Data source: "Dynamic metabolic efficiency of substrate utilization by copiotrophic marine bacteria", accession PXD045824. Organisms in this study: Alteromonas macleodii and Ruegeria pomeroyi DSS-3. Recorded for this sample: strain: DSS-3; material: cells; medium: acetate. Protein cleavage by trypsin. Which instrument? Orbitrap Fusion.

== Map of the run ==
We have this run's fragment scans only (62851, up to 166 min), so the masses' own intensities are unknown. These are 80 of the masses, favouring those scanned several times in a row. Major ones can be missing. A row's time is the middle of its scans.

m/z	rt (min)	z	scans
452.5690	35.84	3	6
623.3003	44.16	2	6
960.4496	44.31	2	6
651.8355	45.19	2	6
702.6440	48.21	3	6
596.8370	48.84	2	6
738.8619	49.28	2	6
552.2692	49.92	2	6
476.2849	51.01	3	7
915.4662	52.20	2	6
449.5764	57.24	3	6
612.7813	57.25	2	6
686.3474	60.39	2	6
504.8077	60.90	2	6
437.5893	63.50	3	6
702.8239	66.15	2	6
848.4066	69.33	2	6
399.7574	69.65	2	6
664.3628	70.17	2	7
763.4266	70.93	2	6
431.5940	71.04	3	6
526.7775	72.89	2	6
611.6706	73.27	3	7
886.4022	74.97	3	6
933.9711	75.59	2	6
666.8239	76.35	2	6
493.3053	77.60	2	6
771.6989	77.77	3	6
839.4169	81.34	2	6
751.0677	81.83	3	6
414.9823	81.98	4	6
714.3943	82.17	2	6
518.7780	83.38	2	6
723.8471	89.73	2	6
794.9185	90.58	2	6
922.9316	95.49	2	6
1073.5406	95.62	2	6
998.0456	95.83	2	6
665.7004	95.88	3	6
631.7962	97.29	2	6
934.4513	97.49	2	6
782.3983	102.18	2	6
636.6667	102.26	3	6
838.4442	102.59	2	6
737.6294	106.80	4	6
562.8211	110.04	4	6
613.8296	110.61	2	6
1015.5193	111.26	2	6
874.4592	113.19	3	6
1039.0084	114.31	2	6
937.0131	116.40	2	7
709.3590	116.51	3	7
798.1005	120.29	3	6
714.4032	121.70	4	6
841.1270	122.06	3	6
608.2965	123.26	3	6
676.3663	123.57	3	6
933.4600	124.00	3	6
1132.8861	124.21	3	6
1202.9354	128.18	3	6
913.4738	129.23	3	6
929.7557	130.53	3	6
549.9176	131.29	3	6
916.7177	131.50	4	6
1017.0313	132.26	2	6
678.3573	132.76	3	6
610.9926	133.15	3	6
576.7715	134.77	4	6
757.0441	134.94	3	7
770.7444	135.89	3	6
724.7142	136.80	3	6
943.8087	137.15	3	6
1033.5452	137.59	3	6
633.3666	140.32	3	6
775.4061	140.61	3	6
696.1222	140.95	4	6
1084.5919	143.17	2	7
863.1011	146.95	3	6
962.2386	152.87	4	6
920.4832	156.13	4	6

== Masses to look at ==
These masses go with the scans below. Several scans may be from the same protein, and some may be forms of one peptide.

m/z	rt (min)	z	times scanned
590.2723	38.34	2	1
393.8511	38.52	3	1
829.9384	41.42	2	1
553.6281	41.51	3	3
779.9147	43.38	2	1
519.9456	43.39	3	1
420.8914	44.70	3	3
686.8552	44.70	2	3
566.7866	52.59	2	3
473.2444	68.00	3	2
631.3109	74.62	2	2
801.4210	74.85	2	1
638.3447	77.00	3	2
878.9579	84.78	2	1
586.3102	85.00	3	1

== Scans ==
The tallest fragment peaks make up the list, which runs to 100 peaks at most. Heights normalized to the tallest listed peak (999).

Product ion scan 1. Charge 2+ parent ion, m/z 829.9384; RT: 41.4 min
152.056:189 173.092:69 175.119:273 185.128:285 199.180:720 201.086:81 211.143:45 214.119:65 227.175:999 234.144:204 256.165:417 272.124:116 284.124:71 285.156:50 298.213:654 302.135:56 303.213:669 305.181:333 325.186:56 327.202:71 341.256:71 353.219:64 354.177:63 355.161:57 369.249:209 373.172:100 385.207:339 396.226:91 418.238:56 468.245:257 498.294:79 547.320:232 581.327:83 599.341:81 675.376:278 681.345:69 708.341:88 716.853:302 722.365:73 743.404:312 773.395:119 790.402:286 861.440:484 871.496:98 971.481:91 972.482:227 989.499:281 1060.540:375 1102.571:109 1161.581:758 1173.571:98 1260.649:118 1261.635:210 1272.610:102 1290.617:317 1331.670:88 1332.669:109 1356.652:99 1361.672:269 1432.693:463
Peptide candidates: {"ILAAETAQADQNKASK": "99%"}
Protein: Serine--tRNA ligase (serS, Q5LR07)
Peak identities:
ion	m/z
y(2)	234.144
y(3)	305.181
y(5)	547.320
y(6)	675.376
y(7)	790.402
y(8)	861.440
y(9)	989.499
y(10)	1060.540
y(11)	1161.581
y(12)	1290.617
y(13)	1361.672
y(14)	1432.693
y(14)++	716.853
y(15)++	773.395
b(2)	227.175
b(3)	298.213
b(4)	369.249
b(5)	498.294
b(6)	599.341
y(9)-H2O	971.481
y(9)-NH3	972.482
y(12)-H2O	1272.610
y(14)-NH3++	708.341
b(6)-H2O	581.327
a(2)	199.180
a(4)	341.256
internal-TA	173.092
internal-LA	185.128
internal-AE	201.086
internal-LAA	256.165
internal-AAE	272.124
internal-AET-H2O	284.124
internal-AET	302.135
internal-AAET	373.172
internal-LAAE	385.207

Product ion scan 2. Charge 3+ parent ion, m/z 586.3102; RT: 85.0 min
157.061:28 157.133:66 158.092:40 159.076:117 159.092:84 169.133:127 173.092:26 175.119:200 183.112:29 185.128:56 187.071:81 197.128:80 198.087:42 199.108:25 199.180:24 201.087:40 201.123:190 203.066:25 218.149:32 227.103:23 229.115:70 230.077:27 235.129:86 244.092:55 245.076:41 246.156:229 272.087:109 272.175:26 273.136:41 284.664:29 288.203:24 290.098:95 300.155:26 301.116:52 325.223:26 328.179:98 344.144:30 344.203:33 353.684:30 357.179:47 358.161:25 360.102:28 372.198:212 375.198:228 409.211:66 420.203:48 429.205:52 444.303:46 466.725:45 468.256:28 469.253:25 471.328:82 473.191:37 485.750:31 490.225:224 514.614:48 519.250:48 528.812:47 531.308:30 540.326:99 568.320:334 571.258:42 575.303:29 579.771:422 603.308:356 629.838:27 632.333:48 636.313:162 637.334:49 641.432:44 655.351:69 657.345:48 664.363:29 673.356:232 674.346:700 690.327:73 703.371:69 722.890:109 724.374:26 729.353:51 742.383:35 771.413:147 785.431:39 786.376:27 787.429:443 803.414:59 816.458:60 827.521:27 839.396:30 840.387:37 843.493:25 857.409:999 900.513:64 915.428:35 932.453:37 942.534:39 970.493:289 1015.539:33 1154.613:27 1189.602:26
Peptide candidates: {"RGSAPVSSDILALDEAR": "99%"}
Protein: Serine--tRNA ligase (serS, Q5LR07)
Peak identities:
ion	m/z
y(1)	175.119
y(2)	246.156
y(3)	375.198
y(4)	490.225
y(5)	603.308
y(6)	674.346
y(7)	787.429
y(8)	900.513
y(9)	1015.539
y(11)	1189.602
b(4)	372.198
b(5)	469.253
b(5)++	235.129
b(6)	568.320
b(6)++	284.664
b(7)	655.351
b(7)++	328.179
b(8)	742.383
b(9)	857.409
b(9)++	429.205
b(10)	970.493
b(10)++	485.750
b(12)	1154.613
y(1)-NH3	158.092
b(8)-H2O	724.374
b(9)-H2O	839.396
b(9)-NH3	840.387
b(9)-H2O++	420.203
a(4)	344.203
a(6)	540.326
internal-LA-CO	157.133
internal-SA	159.076
internal-PV-CO	169.133
internal-EA-CO	173.092
internal-LA	185.128
internal-PV	197.128
internal-EA	201.087
internal-SD	203.066
internal-DE	245.076
internal-SSD-H2O	272.087
internal-SSD	290.098
internal-ALD	300.155
internal-LDE	358.161
Apparently also in the isolation window: EVKEPVAAEIDDELAK, 3+, precursor 585.97. Ions: y(2) 218.149, y(5) 575.303, y(6) 690.327, y(7) 803.414, y(8) 932.453

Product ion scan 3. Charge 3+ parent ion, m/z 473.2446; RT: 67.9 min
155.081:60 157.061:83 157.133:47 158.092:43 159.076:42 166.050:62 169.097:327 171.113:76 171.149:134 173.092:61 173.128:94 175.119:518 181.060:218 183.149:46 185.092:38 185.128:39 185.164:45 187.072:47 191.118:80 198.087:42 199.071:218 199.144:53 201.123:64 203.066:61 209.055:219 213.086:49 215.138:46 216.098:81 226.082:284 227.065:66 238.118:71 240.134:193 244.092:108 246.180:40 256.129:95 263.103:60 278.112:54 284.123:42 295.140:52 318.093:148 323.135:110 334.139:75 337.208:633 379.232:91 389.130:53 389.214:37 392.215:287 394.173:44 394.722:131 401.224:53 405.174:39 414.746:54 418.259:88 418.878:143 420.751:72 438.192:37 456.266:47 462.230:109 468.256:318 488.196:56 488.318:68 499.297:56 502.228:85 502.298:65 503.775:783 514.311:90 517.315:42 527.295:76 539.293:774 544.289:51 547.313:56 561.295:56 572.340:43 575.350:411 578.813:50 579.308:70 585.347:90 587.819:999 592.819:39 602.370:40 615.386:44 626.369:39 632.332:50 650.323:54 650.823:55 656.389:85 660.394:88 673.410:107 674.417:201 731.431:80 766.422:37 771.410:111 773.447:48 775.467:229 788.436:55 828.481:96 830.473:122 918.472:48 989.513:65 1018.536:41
Peptide candidates: {"ENPAAFDAALSRR": "99%"}
Protein: Serine--tRNA ligase (serS, Q5LR07)
Peak identities:
ion	m/z
y(1)	175.119
y(5)	602.370
y(6)	673.410
y(6)++	337.208
y(7)	788.436
y(7)++	394.722
y(8)++	468.256
y(9)++	503.775
y(10)++	539.293
y(11)++	587.819
y(11)+++	392.215
b(2)	244.092
y(1)-NH3	158.092
y(3)-NH3	401.224
y(4)-NH3	514.311
y(5)-NH3	585.347
y(6)-NH3	656.389
y(7)-NH3	771.410
y(8)-NH3	918.472
y(9)-NH3	989.513
y(11)-H2O++	578.813
y(11)-NH3++	579.308
b(2)-H2O	226.082
b(2)-NH3	227.065
b(3)-H2O	323.135
b(4)-H2O	394.173
a(2)	216.098
internal-AL-CO	157.133
internal-DA-CO	159.076
internal-PA	169.097
internal-LS-CO	173.128
internal-AL	185.128
internal-DA	187.072
internal-LS	201.123
internal-PAA	240.134
internal-FD	263.103
internal-AFD	334.139
internal-AAFD	405.174
internal-PAAFD	502.228
Apparently also in the isolation window: IGSALLVDR, 2+, precursor 472.28. Ions: b(2) 171.113, y(3) 389.214, y(4) 502.298, y(5) 615.386, y(7) 773.447, y(8) 830.473

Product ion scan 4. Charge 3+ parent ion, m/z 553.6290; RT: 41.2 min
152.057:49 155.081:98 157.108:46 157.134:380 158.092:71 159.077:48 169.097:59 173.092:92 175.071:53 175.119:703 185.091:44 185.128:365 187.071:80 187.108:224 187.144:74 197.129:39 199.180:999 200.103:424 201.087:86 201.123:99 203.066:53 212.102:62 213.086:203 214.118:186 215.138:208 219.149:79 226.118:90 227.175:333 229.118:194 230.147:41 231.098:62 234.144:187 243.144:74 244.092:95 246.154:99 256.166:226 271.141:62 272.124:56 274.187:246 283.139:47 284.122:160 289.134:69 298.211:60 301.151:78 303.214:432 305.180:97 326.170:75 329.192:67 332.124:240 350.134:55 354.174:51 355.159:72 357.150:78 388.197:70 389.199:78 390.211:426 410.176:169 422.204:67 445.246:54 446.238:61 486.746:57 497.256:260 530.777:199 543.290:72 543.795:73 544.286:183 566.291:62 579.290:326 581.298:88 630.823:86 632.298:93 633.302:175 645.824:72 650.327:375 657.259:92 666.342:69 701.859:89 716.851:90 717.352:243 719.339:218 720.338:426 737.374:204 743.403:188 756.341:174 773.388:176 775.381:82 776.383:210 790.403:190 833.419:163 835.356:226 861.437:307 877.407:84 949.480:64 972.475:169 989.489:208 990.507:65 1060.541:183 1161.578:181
The same neutral mass as scan 1, at another charge and at about the same time. The peaks in common include that scan's y(3), y(7), y(8), y(9), y(10), y(11), y(14)++ and y(15)++.
Peptide candidates: {"ILAAETAQADQNKASK": "99%"}
Protein: Serine--tRNA ligase (serS, Q5LR07)
Peak identities:
ion	m/z
y(2)	234.144
y(3)	305.180
y(7)	790.403
y(8)	861.437
y(9)	989.489
y(10)	1060.541
y(10)++	530.777
y(11)	1161.578
y(11)++	581.298
y(12)++	645.824
y(14)++	716.851
y(15)++	773.388
b(2)	227.175
b(3)	298.211
y(6)-H2O++	329.192
y(9)-NH3	972.475
y(9)-NH3++	486.746
a(2)	199.180
internal-LAA	256.166
internal-AQA	271.141
internal-AAE	272.124
internal-TAQ-H2O	283.139
internal-TAQ	301.151

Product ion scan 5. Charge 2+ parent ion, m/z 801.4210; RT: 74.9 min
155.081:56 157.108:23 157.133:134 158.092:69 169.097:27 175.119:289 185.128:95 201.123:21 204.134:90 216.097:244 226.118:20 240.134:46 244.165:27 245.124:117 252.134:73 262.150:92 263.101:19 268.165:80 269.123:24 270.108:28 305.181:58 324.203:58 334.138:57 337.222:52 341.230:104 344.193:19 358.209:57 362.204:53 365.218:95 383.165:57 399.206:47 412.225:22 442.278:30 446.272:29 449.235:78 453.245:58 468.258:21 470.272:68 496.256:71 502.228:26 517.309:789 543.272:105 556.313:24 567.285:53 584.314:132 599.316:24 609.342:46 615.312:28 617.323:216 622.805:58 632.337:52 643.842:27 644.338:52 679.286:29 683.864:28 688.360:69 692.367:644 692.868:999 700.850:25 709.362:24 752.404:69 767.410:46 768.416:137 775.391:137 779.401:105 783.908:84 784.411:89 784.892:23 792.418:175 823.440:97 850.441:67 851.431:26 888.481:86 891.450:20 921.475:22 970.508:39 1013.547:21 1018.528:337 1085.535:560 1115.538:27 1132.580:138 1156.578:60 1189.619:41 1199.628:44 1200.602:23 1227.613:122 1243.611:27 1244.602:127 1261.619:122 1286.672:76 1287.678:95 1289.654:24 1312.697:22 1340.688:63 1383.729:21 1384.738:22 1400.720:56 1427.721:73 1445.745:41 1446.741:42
Peptide candidates: {"AIRENPAAFDAALSR": "99%"}
Protein: Serine--tRNA ligase (serS, Q5LR07)
Peak identities:
ion	m/z
y(1)	175.119
y(2)	262.150
y(4)	446.272
y(5)	517.309
y(6)	632.337
y(7)	779.401
y(8)	850.441
y(9)	921.475
y(10)	1018.528
y(11)	1132.580
y(12)	1261.619
y(13)++	709.362
b(2)	185.128
b(3)	341.230
b(4)	470.272
b(5)	584.314
b(7)	752.404
b(8)	823.440
b(8)++	412.225
b(9)	970.508
b(10)	1085.535
b(10)++	543.272
b(11)	1156.578
b(12)	1227.613
b(13)	1340.688
b(14)	1427.721
y(1)-H2O	157.108
y(1)-NH3	158.092
y(2)-NH3	245.124
y(3)-NH3	358.209
y(6)-NH3	615.312
y(11)-NH3	1115.538
y(12)-H2O	1243.611
y(12)-NH3	1244.602
y(12)-NH3++	622.805
y(13)-NH3++	700.850
b(3)-NH3	324.203
b(4)-NH3	453.245
b(5)-NH3	567.285
a(2)	157.133
a(4)	442.278
a(13)	1312.697
precursor-H2O++	792.418
internal-PA	169.097
internal-LS	201.123
internal-PAA	240.134
internal-FD	263.101
internal-AFD	334.138
internal-PAAFD	502.228
Apparently also in the isolation window: TNPPGLMISAPASGTGK, 2+, precursor 799.91. Ions: y(2) 204.134, b(2) 216.097, y(3) 305.181, y(4) 362.204, y(5) 449.235, y(7) 617.323, y(8) 688.360, y(9) 775.391, y(10) 888.481, y(13) 1189.619, y(14) 1286.672, y(15) 1383.729

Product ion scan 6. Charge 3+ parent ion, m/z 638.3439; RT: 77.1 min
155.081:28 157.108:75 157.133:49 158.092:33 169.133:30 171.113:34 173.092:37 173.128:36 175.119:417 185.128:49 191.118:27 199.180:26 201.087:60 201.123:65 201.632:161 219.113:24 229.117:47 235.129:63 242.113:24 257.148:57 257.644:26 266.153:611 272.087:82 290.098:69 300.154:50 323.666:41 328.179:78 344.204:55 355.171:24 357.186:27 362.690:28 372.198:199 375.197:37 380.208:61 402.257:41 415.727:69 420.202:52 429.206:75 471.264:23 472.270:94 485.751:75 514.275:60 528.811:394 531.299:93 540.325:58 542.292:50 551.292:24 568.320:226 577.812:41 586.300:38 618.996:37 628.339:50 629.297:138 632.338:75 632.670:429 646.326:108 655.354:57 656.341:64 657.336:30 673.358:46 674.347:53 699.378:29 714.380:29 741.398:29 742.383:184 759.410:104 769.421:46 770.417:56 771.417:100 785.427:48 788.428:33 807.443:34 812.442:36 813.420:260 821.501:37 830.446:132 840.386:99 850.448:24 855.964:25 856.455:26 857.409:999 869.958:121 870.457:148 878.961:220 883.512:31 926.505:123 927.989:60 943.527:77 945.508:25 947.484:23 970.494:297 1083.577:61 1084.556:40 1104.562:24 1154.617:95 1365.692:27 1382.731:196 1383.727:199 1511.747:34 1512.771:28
Relative to scan 2, the neutral mass is about 156.10 Da heavier. The peaks in common include scan 2's b(7)++, b(8), b(9), b(9)++, b(10), b(10)++, b(12) and y(1). Moved by the same mass: scan 2's y(2) to 402.257 (y(3) here), y(3) to 531.299 (y(4) here), y(4) to 646.326 (y(5) here), y(5) to 759.410 (y(6) here), y(6) to 830.446 (y(7) here).
Peptide candidates: {"RGSAPVSSDILALDEARR": "99%"}
Protein: Serine--tRNA ligase (serS, Q5LR07)
Peak identities:
ion	m/z
y(1)	175.119
y(3)	402.257
y(3)++	201.632
y(4)	531.299
y(4)++	266.153
y(5)	646.326
y(5)++	323.666
y(6)	759.410
y(6)++	380.208
y(7)	830.446
y(7)++	415.727
y(8)	943.527
y(8)++	472.270
y(9)++	528.811
y(12)++	673.358
y(14)++	771.417
y(16)++	850.448
y(17)++	878.961
b(4)	372.198
b(5)++	235.129
b(6)	568.320
b(7)	655.354
b(7)++	328.179
b(8)	742.383
b(9)	857.409
b(9)++	429.206
b(10)	970.494
b(10)++	485.751
b(11)	1083.577
b(11)++	542.292
b(12)	1154.617
b(12)++	577.812
b(14)	1382.731
b(17)++	869.958
y(1)-H2O	157.108
y(1)-NH3	158.092
y(4)-NH3	514.275
y(4)-H2O++	257.148
y(5)-NH3	629.297
y(6)-H2O	741.398
y(7)-H2O	812.442
y(7)-NH3	813.420
y(8)-NH3	926.505
y(13)-NH3++	714.380
b(4)-NH3	355.171
b(6)-NH3	551.292
b(8)-H2O++	362.690
b(9)-NH3	840.386
b(9)-H2O++	420.202
b(14)-NH3	1365.692
a(4)	344.204
a(6)	540.325
precursor-H2O+++	632.338
precursor-NH3+++	632.670
internal-LA-CO	157.133
internal-EA-CO	173.092
internal-LA	185.128
internal-EA	201.087
internal-DI-CO	201.123
internal-DI	229.117
internal-SSD-H2O	272.087
internal-SSD	290.098
internal-ALD	300.154
internal-EAR	357.186
b(17)++ M+1	870.457
b(14) M+1	1383.727

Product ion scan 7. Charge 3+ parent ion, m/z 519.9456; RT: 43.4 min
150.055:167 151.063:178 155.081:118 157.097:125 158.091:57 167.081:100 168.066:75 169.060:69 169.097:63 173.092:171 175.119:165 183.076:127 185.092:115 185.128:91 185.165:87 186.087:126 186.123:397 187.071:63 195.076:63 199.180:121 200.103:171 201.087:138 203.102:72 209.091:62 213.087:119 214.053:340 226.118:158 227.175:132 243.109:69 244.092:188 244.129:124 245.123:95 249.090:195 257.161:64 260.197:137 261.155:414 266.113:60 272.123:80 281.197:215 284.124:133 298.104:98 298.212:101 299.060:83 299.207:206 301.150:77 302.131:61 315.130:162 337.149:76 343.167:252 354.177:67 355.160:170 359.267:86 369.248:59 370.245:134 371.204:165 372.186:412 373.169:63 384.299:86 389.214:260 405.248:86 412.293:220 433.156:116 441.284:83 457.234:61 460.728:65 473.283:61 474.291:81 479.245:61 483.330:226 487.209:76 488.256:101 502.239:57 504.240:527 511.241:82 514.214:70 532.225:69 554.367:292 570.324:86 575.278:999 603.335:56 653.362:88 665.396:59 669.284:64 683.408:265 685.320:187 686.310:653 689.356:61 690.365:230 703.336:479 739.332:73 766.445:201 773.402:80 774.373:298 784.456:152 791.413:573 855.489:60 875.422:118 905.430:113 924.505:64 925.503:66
Peptide candidates: {"GKILAAETAQADQNK": "99%"}
Protein: Serine--tRNA ligase (serS, Q5LR07)
Peak identities:
ion	m/z
y(2)	261.155
y(3)	389.214
y(4)	504.240
y(5)	575.278
y(6)	703.336
y(7)	774.373
y(8)	875.422
b(2)	186.123
b(3)	299.207
b(4)	412.293
b(5)	483.330
b(6)	554.367
b(7)	683.408
b(8)	784.456
b(9)	855.489
y(2)-NH3	244.129
y(3)-H2O	371.204
y(3)-NH3	372.186
y(4)-NH3	487.209
y(6)-H2O	685.320
y(6)-NH3	686.310
y(6)-H2O++	343.167
b(2)-NH3	169.097
b(3)-H2O	281.197
b(7)-H2O	665.396
b(8)-H2O	766.445
a(4)	384.299
internal-TA-H2O	155.081
internal-TA	173.092
internal-AE-H2O	183.076
internal-LA	185.128
internal-AD	187.071
internal-IL-CO	199.180
internal-AQ	200.103
internal-AE	201.087
internal-IL	227.175
internal-QN	243.109
internal-DQ	244.092
internal-AAE	272.123
internal-ILA	298.212
internal-TAQ	301.150
internal-QAD	315.130
internal-ILAA	369.248
internal-AAET	373.169
Apparently also in the isolation window: TM[Oxidation]TSEDVLK, 2+, precursor 520.25. Ions: b(2) 249.090, y(2) 260.197, y(3) 359.267, y(4) 474.291, y(5) 603.335, y(6) 690.365, y(7) 791.413

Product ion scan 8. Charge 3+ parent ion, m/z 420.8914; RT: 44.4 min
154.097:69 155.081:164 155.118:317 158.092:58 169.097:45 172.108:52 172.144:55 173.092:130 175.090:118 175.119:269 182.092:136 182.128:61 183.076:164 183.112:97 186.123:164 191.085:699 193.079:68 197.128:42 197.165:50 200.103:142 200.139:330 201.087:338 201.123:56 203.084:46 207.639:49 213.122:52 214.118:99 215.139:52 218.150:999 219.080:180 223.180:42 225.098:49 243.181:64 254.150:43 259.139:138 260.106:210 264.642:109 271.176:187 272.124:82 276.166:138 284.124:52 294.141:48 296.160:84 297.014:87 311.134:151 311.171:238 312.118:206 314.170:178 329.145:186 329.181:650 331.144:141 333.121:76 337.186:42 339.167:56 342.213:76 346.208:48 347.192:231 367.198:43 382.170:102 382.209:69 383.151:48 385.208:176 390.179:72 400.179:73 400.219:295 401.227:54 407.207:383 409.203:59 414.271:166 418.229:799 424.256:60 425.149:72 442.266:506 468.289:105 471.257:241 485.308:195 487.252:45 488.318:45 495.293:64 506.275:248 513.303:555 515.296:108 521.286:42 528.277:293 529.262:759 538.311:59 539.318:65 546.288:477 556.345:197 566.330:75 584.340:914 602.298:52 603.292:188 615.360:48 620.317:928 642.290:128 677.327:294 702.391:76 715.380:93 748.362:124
Peptide candidates: {"KAEIAAMQAEAK": "99%"}
Protein: Serine--tRNA ligase (serS, Q5LR07)
Peak identities:
ion	m/z
y(2)	218.150
y(3)	347.192
y(4)	418.229
y(5)	546.288
y(6)	677.327
y(6)++	339.167
y(7)	748.362
b(2)	200.139
b(3)	329.181
b(4)	442.266
b(5)	513.303
b(6)	584.340
b(7)	715.380
y(2)-NH3	201.123
y(4)-H2O	400.219
y(5)-H2O	528.277
y(5)-NH3	529.262
y(5)-H2O++	264.642
b(2)-H2O	182.128
b(2)-NH3	183.112
b(3)-H2O	311.171
b(4)-H2O	424.256
b(4)-NH3++	213.122
b(5)-H2O	495.293
b(6)-H2O	566.330
a(2)	172.144
a(4)	414.271
a(5)	485.308
a(6)	556.345
internal-QA-CO	172.108
internal-AE-CO	173.092
internal-AM-CO	175.090
internal-AE-H2O	183.076
internal-QA	200.103
internal-AE	201.087
internal-AM	203.084
internal-MQ	260.106
internal-AEA	272.124
internal-AEI-H2O	296.160
internal-QAE-H2O	311.134
internal-AEI	314.170
internal-QAE	329.145
internal-AMQ	331.144
internal-AEIA	385.208
internal-QAEA	400.179
Apparently also in the isolation window: SMNVMTR, 2+, precursor 419.70. Ions: y(1) 175.119, b(2) 219.080, y(2) 276.166, b(3) 333.121, y(3) 407.207, y(4) 506.275, y(5) 620.317

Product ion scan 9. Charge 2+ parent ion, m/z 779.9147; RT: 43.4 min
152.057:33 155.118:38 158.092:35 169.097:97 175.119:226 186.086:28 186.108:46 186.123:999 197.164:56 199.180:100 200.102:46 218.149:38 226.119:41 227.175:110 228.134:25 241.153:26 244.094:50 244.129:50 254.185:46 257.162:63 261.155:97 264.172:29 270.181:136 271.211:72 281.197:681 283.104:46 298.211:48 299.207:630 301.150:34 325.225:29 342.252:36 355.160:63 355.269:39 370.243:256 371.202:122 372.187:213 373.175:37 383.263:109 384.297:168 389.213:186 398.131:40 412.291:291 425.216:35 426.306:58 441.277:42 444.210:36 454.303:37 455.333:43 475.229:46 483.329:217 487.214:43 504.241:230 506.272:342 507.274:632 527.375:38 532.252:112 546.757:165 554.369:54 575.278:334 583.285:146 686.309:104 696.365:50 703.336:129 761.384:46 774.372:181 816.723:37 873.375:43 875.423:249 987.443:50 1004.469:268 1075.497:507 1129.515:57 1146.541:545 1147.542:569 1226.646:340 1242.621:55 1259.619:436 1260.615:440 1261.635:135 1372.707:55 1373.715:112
Peptide candidates: {"GKILAAETAQADQNK as its M+1 isotope": "99%"}
Protein: Serine--tRNA ligase (serS, Q5LR07)
Peak identities:
ion	m/z
y(2)	261.155
y(3)	389.213
y(4)	504.241
y(5)	575.278
y(6)	703.336
y(7)	774.372
y(8)	875.423
y(9)	1004.469
y(10)	1075.497
y(11)	1146.541
y(12)	1259.619
y(13)	1372.707
b(2)	186.123
b(3)	299.207
b(4)	412.291
b(5)	483.329
b(6)	554.369
y(2)-NH3	244.129
y(3)-H2O	371.202
y(3)-NH3	372.187
y(4)-NH3	487.214
y(6)-NH3	686.309
y(9)-NH3	987.443
y(11)-NH3	1129.515
b(2)-NH3	169.097
b(3)-H2O	281.197
a(3)	271.211
a(4)	384.297
a(5)	455.333
internal-IL-CO	199.180
internal-AQ	200.102
internal-IL	227.175
internal-DQ	244.094
internal-ILA	298.211
internal-TAQ	301.150
internal-KIL	355.269
internal-KILA	426.306
y(11) M+1	1147.542
y(12) M+1	1260.615
y(13) M+1	1373.715

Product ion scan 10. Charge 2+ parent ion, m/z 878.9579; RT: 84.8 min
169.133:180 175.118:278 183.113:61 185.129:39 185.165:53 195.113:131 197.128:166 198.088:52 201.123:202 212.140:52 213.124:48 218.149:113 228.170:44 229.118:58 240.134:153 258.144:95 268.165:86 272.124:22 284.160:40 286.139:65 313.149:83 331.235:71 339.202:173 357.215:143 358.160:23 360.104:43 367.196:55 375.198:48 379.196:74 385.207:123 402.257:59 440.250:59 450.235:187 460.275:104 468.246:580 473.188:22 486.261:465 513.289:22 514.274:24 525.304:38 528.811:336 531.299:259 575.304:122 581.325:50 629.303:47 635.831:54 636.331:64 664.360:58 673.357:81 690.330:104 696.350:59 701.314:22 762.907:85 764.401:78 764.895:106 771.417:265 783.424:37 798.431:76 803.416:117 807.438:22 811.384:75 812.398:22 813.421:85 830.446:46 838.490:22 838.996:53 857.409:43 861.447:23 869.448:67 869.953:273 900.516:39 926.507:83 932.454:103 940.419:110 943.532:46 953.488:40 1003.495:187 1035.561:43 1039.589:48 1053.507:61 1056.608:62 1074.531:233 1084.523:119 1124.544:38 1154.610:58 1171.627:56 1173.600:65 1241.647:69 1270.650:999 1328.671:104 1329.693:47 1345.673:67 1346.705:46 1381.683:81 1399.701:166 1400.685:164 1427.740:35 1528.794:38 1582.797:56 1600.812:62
Compared with scan 6, the neutral mass is about 156.11 Da lighter. Shared peaks include that scan's y(1), y(3), y(4), y(7), y(8), y(9)++, y(12)++ and y(14)++. Moved by the same mass: scan 6's b(9) to 701.314 (b(8) here).
Peptide candidates: {"GSAPVSSDILALDEARR": "99%"}
Protein: Serine--tRNA ligase (serS, Q5LR07)
Peak identities:
ion	m/z
y(1)	175.118
y(3)	402.257
y(4)	531.299
y(7)	830.446
y(8)	943.532
y(9)	1056.608
y(9)++	528.811
y(12)++	673.357
y(14)++	771.417
b(4)	313.149
b(8)	701.314
b(16)	1582.797
y(4)-H2O	513.289
y(4)-NH3	514.274
y(5)-NH3	629.303
y(7)-NH3	813.421
y(8)-NH3	926.507
y(9)-NH3	1039.589
y(10)-NH3	1154.610
y(11)-NH3	1241.647
y(12)-NH3	1328.671
y(13)-NH3	1427.740
y(14)-NH3++	762.907
b(3)-H2O	198.088
precursor-H2O++	869.953
internal-APV	268.165
internal-PVS	284.160
internal-LDE	358.160
Apparently also in the isolation window: EVKEPVAAEIDDELAK, 2+, precursor 878.45. Ions: y(2) 218.149, b(2) 229.118, y(3) 331.235, b(3) 357.215, y(4) 460.275, y(5) 575.304, y(6) 690.330, y(7) 803.416, y(8) 932.454, b(9) 953.488, y(9) 1003.495, y(10) 1074.531, y(11) 1173.600, y(12) 1270.650, y(13) 1399.701

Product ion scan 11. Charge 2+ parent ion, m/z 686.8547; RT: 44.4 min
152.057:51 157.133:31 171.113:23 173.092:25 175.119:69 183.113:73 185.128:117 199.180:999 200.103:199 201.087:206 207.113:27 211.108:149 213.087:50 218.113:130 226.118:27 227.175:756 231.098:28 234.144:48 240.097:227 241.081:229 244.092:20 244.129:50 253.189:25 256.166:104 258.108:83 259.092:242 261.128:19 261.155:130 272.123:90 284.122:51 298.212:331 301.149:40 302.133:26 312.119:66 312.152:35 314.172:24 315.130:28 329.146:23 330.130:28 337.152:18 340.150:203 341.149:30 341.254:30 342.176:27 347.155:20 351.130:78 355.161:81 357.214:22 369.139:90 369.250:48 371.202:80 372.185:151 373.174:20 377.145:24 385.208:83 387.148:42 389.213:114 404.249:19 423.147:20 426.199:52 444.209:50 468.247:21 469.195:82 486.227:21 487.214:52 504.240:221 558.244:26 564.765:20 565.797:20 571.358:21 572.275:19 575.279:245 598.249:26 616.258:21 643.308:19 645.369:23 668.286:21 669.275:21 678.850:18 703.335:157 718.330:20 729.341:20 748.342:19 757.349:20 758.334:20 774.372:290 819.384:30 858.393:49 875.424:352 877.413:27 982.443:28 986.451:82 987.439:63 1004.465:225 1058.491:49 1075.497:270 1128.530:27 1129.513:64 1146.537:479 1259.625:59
Compared with scan 7, this peptide measures about 185.12 Da lighter. The peaks in common include scan 7's y(2), y(3), y(4), y(5), y(6), y(7) and y(8). Shifted by that mass: that scan's b(4) to 227.175 (b(2) here), b(5) to 298.212 (b(3) here), b(6) to 369.250 (b(4) here).
Peptide candidates: {"ILAAETAQADQNK": "99%"}
Protein: Serine--tRNA ligase (serS, Q5LR07)
Peak identities:
ion	m/z
y(2)	261.155
y(3)	389.213
y(4)	504.240
y(5)	575.279
y(6)	703.335
y(7)	774.372
y(8)	875.424
y(9)	1004.465
y(10)	1075.497
y(11)	1146.537
y(12)	1259.625
b(2)	227.175
b(3)	298.212
b(4)	369.250
y(2)-NH3	244.129
y(3)-H2O	371.202
y(3)-NH3	372.185
y(4)-H2O	486.227
y(4)-NH3	487.214
y(5)-NH3	558.244
y(7)-NH3	757.349
y(8)-NH3	858.393
y(9)-H2O	986.451
y(9)-NH3	987.439
y(11)-H2O	1128.530
y(11)-NH3	1129.513
y(11)-H2O++	564.765
a(2)	199.180
a(4)	341.254
internal-LA-CO	157.133
internal-TA	173.092
internal-LA	185.128
internal-AQ	200.103
internal-AE	201.087
internal-ET-H2O	213.087
internal-ET	231.098
internal-DQ	244.092
internal-LAA	256.166
internal-AAE	272.123
internal-AET-H2O	284.122
internal-TAQ	301.149
internal-AET	302.133
internal-QAD	315.130
internal-AAET	373.174
internal-LAAE	385.208

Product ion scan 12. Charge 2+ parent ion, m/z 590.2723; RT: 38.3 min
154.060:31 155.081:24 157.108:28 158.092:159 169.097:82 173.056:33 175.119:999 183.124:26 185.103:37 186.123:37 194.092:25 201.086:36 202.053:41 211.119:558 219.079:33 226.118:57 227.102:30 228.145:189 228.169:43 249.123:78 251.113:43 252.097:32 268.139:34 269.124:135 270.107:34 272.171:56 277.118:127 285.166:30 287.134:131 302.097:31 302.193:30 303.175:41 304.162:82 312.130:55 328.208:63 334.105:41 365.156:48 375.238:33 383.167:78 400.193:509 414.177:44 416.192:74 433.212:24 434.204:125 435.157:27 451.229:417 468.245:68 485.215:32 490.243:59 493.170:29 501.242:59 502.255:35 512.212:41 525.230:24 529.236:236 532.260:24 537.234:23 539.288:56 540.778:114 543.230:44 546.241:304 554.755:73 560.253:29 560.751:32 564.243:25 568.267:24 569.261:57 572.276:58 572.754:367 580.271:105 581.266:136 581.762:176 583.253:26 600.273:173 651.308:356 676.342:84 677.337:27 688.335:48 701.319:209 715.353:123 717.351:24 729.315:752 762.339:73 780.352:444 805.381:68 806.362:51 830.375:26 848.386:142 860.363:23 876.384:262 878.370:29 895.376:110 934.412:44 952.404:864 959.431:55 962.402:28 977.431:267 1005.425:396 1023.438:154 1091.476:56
Peptide candidates: {"ARGDEAEFER": "99%"}
Protein: Serine--tRNA ligase (serS, Q5LR07)
Peak identities:
ion	m/z
y(1)	175.119
y(2)	304.162
y(3)	451.229
y(4)	580.271
y(5)	651.308
y(6)	780.352
y(7)	895.376
y(8)	952.404
y(9)++	554.755
b(2)	228.145
b(3)	285.166
b(4)	400.193
b(5)	529.236
b(6)	600.273
b(7)	729.315
b(8)	876.384
b(9)	1005.425
y(1)-H2O	157.108
y(1)-NH3	158.092
y(2)-NH3	287.134
y(3)-NH3	434.204
y(6)-H2O	762.339
y(9)-NH3	1091.476
y(9)-NH3++	546.241
b(2)-NH3	211.119
b(3)-NH3	268.139
b(4)-NH3	383.167
b(5)-NH3	512.212
a(5)	501.242
a(6)	572.276
a(7)	701.319
a(8)	848.386
a(9)	977.431
precursor-H2O++	581.266
precursor-NH3++	581.762
internal-GD	173.056
internal-EA	201.086
internal-EF-CO	249.123
internal-EF	277.118
internal-GDE	302.097
Apparently also in the isolation window: VKFEHATGYK, 2+, precursor 590.31. Ions: b(2) 228.169, b(3) 375.238, y(4) 468.245, y(6) 676.342, y(7) 805.381

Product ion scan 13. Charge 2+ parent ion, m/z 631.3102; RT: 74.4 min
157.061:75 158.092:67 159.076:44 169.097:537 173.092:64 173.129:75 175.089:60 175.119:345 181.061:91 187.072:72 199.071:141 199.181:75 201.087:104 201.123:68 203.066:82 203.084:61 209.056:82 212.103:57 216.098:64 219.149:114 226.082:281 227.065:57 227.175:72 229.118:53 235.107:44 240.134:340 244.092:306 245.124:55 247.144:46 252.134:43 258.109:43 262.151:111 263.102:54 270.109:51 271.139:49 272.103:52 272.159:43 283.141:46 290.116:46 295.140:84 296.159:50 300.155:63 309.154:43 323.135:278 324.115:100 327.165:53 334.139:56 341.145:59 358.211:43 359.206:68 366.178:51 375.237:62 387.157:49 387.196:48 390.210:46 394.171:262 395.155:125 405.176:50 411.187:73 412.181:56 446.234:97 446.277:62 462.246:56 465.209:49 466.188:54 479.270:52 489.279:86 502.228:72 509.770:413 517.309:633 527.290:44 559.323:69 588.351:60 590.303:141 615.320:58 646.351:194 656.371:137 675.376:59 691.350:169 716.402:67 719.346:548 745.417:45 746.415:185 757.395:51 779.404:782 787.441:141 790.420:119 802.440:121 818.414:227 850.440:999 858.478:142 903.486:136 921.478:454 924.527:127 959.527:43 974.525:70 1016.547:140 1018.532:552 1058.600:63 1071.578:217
Relative to scan 3, the neutral mass is about 156.11 Da lighter. Recurring here: that scan's b(2) and y(1). Moved by the same mass, divided by the ion's charge: that scan's y(6) to 517.309 (y(5) here), y(8)++ to 390.210 (y(7)++ here), y(11)++ to 509.770 (y(10)++ here).
Peptide candidates: {"ENPAAFDAALSR": "99%"}
Protein: Serine--tRNA ligase (serS, Q5LR07)
Peak identities:
ion	m/z
y(1)	175.119
y(2)	262.151
y(3)	375.237
y(5)	517.309
y(7)	779.404
y(7)++	390.210
y(8)	850.440
y(9)	921.478
y(10)	1018.532
y(10)++	509.770
b(2)	244.092
b(3)	341.145
b(4)	412.181
y(1)-NH3	158.092
y(2)-NH3	245.124
y(3)-NH3	358.211
b(2)-H2O	226.082
b(2)-NH3	227.065
b(3)-H2O	323.135
b(3)-NH3	324.115
b(4)-H2O	394.171
b(4)-NH3	395.155
b(5)-H2O	465.209
b(5)-NH3	466.188
a(2)	216.098
internal-DA-CO	159.076
internal-PA	169.097
internal-LS-CO	173.129
internal-DA	187.072
internal-LS	201.123
internal-NP	212.103
internal-FD-CO	235.107
internal-PAA	240.134
internal-DAA	258.109
internal-FD	263.102
internal-ALS	272.159
internal-NPA	283.141
internal-AFD	334.139
internal-AAFD	405.176
internal-PAAFD	502.228

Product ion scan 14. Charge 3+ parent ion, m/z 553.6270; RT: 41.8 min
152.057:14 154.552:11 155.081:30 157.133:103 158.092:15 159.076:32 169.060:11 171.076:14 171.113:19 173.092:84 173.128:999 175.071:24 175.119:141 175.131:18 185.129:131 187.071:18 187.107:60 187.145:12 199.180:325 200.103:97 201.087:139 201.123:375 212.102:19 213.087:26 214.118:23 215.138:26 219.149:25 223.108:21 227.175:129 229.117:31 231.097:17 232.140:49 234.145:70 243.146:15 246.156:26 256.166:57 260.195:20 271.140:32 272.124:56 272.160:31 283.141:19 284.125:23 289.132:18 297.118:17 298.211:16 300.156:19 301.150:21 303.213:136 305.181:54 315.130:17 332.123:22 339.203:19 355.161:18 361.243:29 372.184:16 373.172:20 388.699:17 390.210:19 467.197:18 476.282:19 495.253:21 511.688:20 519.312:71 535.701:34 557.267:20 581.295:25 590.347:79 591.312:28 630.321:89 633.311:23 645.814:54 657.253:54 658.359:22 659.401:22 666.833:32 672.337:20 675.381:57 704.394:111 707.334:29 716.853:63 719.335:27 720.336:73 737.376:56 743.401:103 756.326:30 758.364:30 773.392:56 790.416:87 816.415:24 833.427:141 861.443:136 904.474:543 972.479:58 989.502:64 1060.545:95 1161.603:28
Same neutral mass as scan 1, at another charge and at about the same time. Shared peaks include scan 1's y(6), y(7), y(8), y(9), y(10), y(11), y(14)++ and y(15)++.
Peptide candidates: {"ILAAETAQADQNKASK": "99%"}
Protein: Serine--tRNA ligase (serS, Q5LR07)
Peak identities:
ion	m/z
y(2)	234.145
y(3)	305.181
y(6)	675.381
y(7)	790.416
y(8)	861.443
y(9)	989.502
y(9)++	495.253
y(10)	1060.545
y(11)	1161.603
y(11)++	581.295
y(12)++	645.814
y(14)++	716.853
y(15)++	773.392
b(2)	227.175
b(3)	298.211
y(6)-NH3	658.359
y(9)-NH3	972.479
y(13)-H2O++	672.337
a(2)	199.180
internal-LAA	256.166
internal-AQA	271.140
internal-AAE	272.124
internal-TAQ-H2O	283.141
internal-TAQ	301.150
internal-QAD	315.130
internal-AAET	373.172

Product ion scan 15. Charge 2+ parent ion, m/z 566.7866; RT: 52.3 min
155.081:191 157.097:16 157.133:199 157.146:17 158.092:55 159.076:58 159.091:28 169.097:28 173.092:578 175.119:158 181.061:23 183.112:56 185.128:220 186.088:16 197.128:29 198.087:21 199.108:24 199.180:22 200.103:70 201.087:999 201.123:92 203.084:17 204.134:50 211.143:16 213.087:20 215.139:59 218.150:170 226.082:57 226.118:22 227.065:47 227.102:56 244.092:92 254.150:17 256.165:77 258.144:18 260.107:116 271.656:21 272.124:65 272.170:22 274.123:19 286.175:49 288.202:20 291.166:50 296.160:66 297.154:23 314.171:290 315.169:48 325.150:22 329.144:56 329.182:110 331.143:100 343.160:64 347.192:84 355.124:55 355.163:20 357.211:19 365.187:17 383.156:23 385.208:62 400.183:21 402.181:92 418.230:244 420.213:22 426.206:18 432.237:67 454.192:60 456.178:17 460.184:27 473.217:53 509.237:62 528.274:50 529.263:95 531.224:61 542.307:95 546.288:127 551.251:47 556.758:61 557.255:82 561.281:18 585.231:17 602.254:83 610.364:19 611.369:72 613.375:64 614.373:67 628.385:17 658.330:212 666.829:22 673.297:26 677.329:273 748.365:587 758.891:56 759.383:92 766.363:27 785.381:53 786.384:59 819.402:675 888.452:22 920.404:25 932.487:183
Against scan 8, this peptide measures about 128.09 Da lighter. The peaks in common include that scan's y(2), y(3), y(4), y(5), y(6) and y(7). Shifted by that mass: that scan's b(3) to 201.087 (b(2) here), b(4) to 314.171 (b(3) here), b(5) to 385.208 (b(4) here).
Peptide candidates: {"AEIAAMQAEAK": "99%"}
Protein: Serine--tRNA ligase (serS, Q5LR07)
Peak identities:
ion	m/z
y(2)	218.150
y(3)	347.192
y(4)	418.230
y(5)	546.288
y(6)	677.329
y(7)	748.365
y(8)	819.402
y(9)	932.487
b(2)	201.087
b(3)	314.171
b(4)	385.208
b(8)	786.384
y(2)-NH3	201.123
y(3)-H2O	329.182
y(5)-H2O	528.274
y(5)-NH3	529.263
b(3)-H2O	296.160
a(2)	173.092
a(3)	286.175
a(4)	357.211
internal-IA-CO	157.133
internal-IA	185.128
internal-QA	200.103
internal-AM	203.084
internal-IAA	256.165
internal-MQ	260.107
internal-AEA	272.124
internal-AAM	274.123
internal-QAE	329.144
internal-AMQ	331.143
internal-QAEA	400.183
internal-AAMQ	402.181
internal-MQAE	460.184

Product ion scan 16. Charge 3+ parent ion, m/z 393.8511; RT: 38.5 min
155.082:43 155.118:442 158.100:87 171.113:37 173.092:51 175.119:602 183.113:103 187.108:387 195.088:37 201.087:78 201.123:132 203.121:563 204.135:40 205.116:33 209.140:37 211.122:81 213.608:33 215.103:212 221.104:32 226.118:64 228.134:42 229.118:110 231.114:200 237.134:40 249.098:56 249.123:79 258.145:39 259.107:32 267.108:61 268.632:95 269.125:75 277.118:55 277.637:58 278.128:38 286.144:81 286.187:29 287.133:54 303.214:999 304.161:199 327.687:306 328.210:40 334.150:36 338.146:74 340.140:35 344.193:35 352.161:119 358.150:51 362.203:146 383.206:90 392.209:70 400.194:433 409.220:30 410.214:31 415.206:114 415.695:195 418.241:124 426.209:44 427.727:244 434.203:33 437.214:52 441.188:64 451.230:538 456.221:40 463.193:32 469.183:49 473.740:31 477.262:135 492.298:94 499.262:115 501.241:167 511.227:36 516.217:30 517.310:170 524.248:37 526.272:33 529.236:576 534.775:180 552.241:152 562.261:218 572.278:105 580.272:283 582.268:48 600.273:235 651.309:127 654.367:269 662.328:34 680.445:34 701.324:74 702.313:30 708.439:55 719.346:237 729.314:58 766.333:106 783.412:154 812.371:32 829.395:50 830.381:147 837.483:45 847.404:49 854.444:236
Same neutral mass as scan 12, at another charge and at about the same time. Recurring here: scan 12's b(5), b(6), b(7), y(1), y(2), y(3), y(4) and y(5).
Peptide candidates: {"ARGDEAEFER": "99%"}
Protein: Serine--tRNA ligase (serS, Q5LR07)
Peak identities:
ion	m/z
y(1)	175.119
y(2)	304.161
y(3)	451.230
y(3)++	226.118
y(4)	580.272
y(5)	651.309
b(4)	400.194
b(5)	529.236
b(6)	600.273
b(7)	729.314
y(2)-NH3	287.133
y(3)-NH3	434.203
y(4)-H2O	562.261
b(5)-H2O	511.227
b(6)-H2O	582.268
a(5)	501.241
a(6)	572.278
a(7)	701.324
Apparently also in the isolation window: VMVQGYHGTGK, 3+, precursor 392.87. Ions: y(2) 204.135, b(2) 231.114, y(4) 362.203, y(5) 499.262, y(6) 662.328, y(7) 719.346, y(8) 847.404

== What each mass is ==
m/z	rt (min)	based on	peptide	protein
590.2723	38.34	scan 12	ARGDEAEFER	serS
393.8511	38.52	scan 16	ARGDEAEFER	serS
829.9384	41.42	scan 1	ILAAETAQADQNKASK	serS
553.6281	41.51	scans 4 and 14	ILAAETAQADQNKASK	serS
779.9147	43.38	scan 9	GKILAAETAQADQNK as its M+1 isotope	serS
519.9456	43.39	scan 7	GKILAAETAQADQNK	serS
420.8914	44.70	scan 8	KAEIAAMQAEAK	serS
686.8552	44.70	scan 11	ILAAETAQADQNK	serS
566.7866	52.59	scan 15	AEIAAMQAEAK	serS
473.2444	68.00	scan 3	ENPAAFDAALSRR	serS
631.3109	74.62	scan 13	ENPAAFDAALSR	serS
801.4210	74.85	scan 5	AIRENPAAFDAALSR	serS
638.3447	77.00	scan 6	RGSAPVSSDILALDEARR	serS
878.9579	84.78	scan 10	GSAPVSSDILALDEARR	serS
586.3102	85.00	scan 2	RGSAPVSSDILALDEAR	serS

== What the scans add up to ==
- Scans 1, 2, 3, 4, 5, 6, 7, 8, 9, 10, 11, 12, 13, 14, 15 and 16: 12 peptides of Serine--tRNA ligase (serS, Q5LR07). These scans cover residues 6-56, 63-72 and 81-92 of its 430 residues.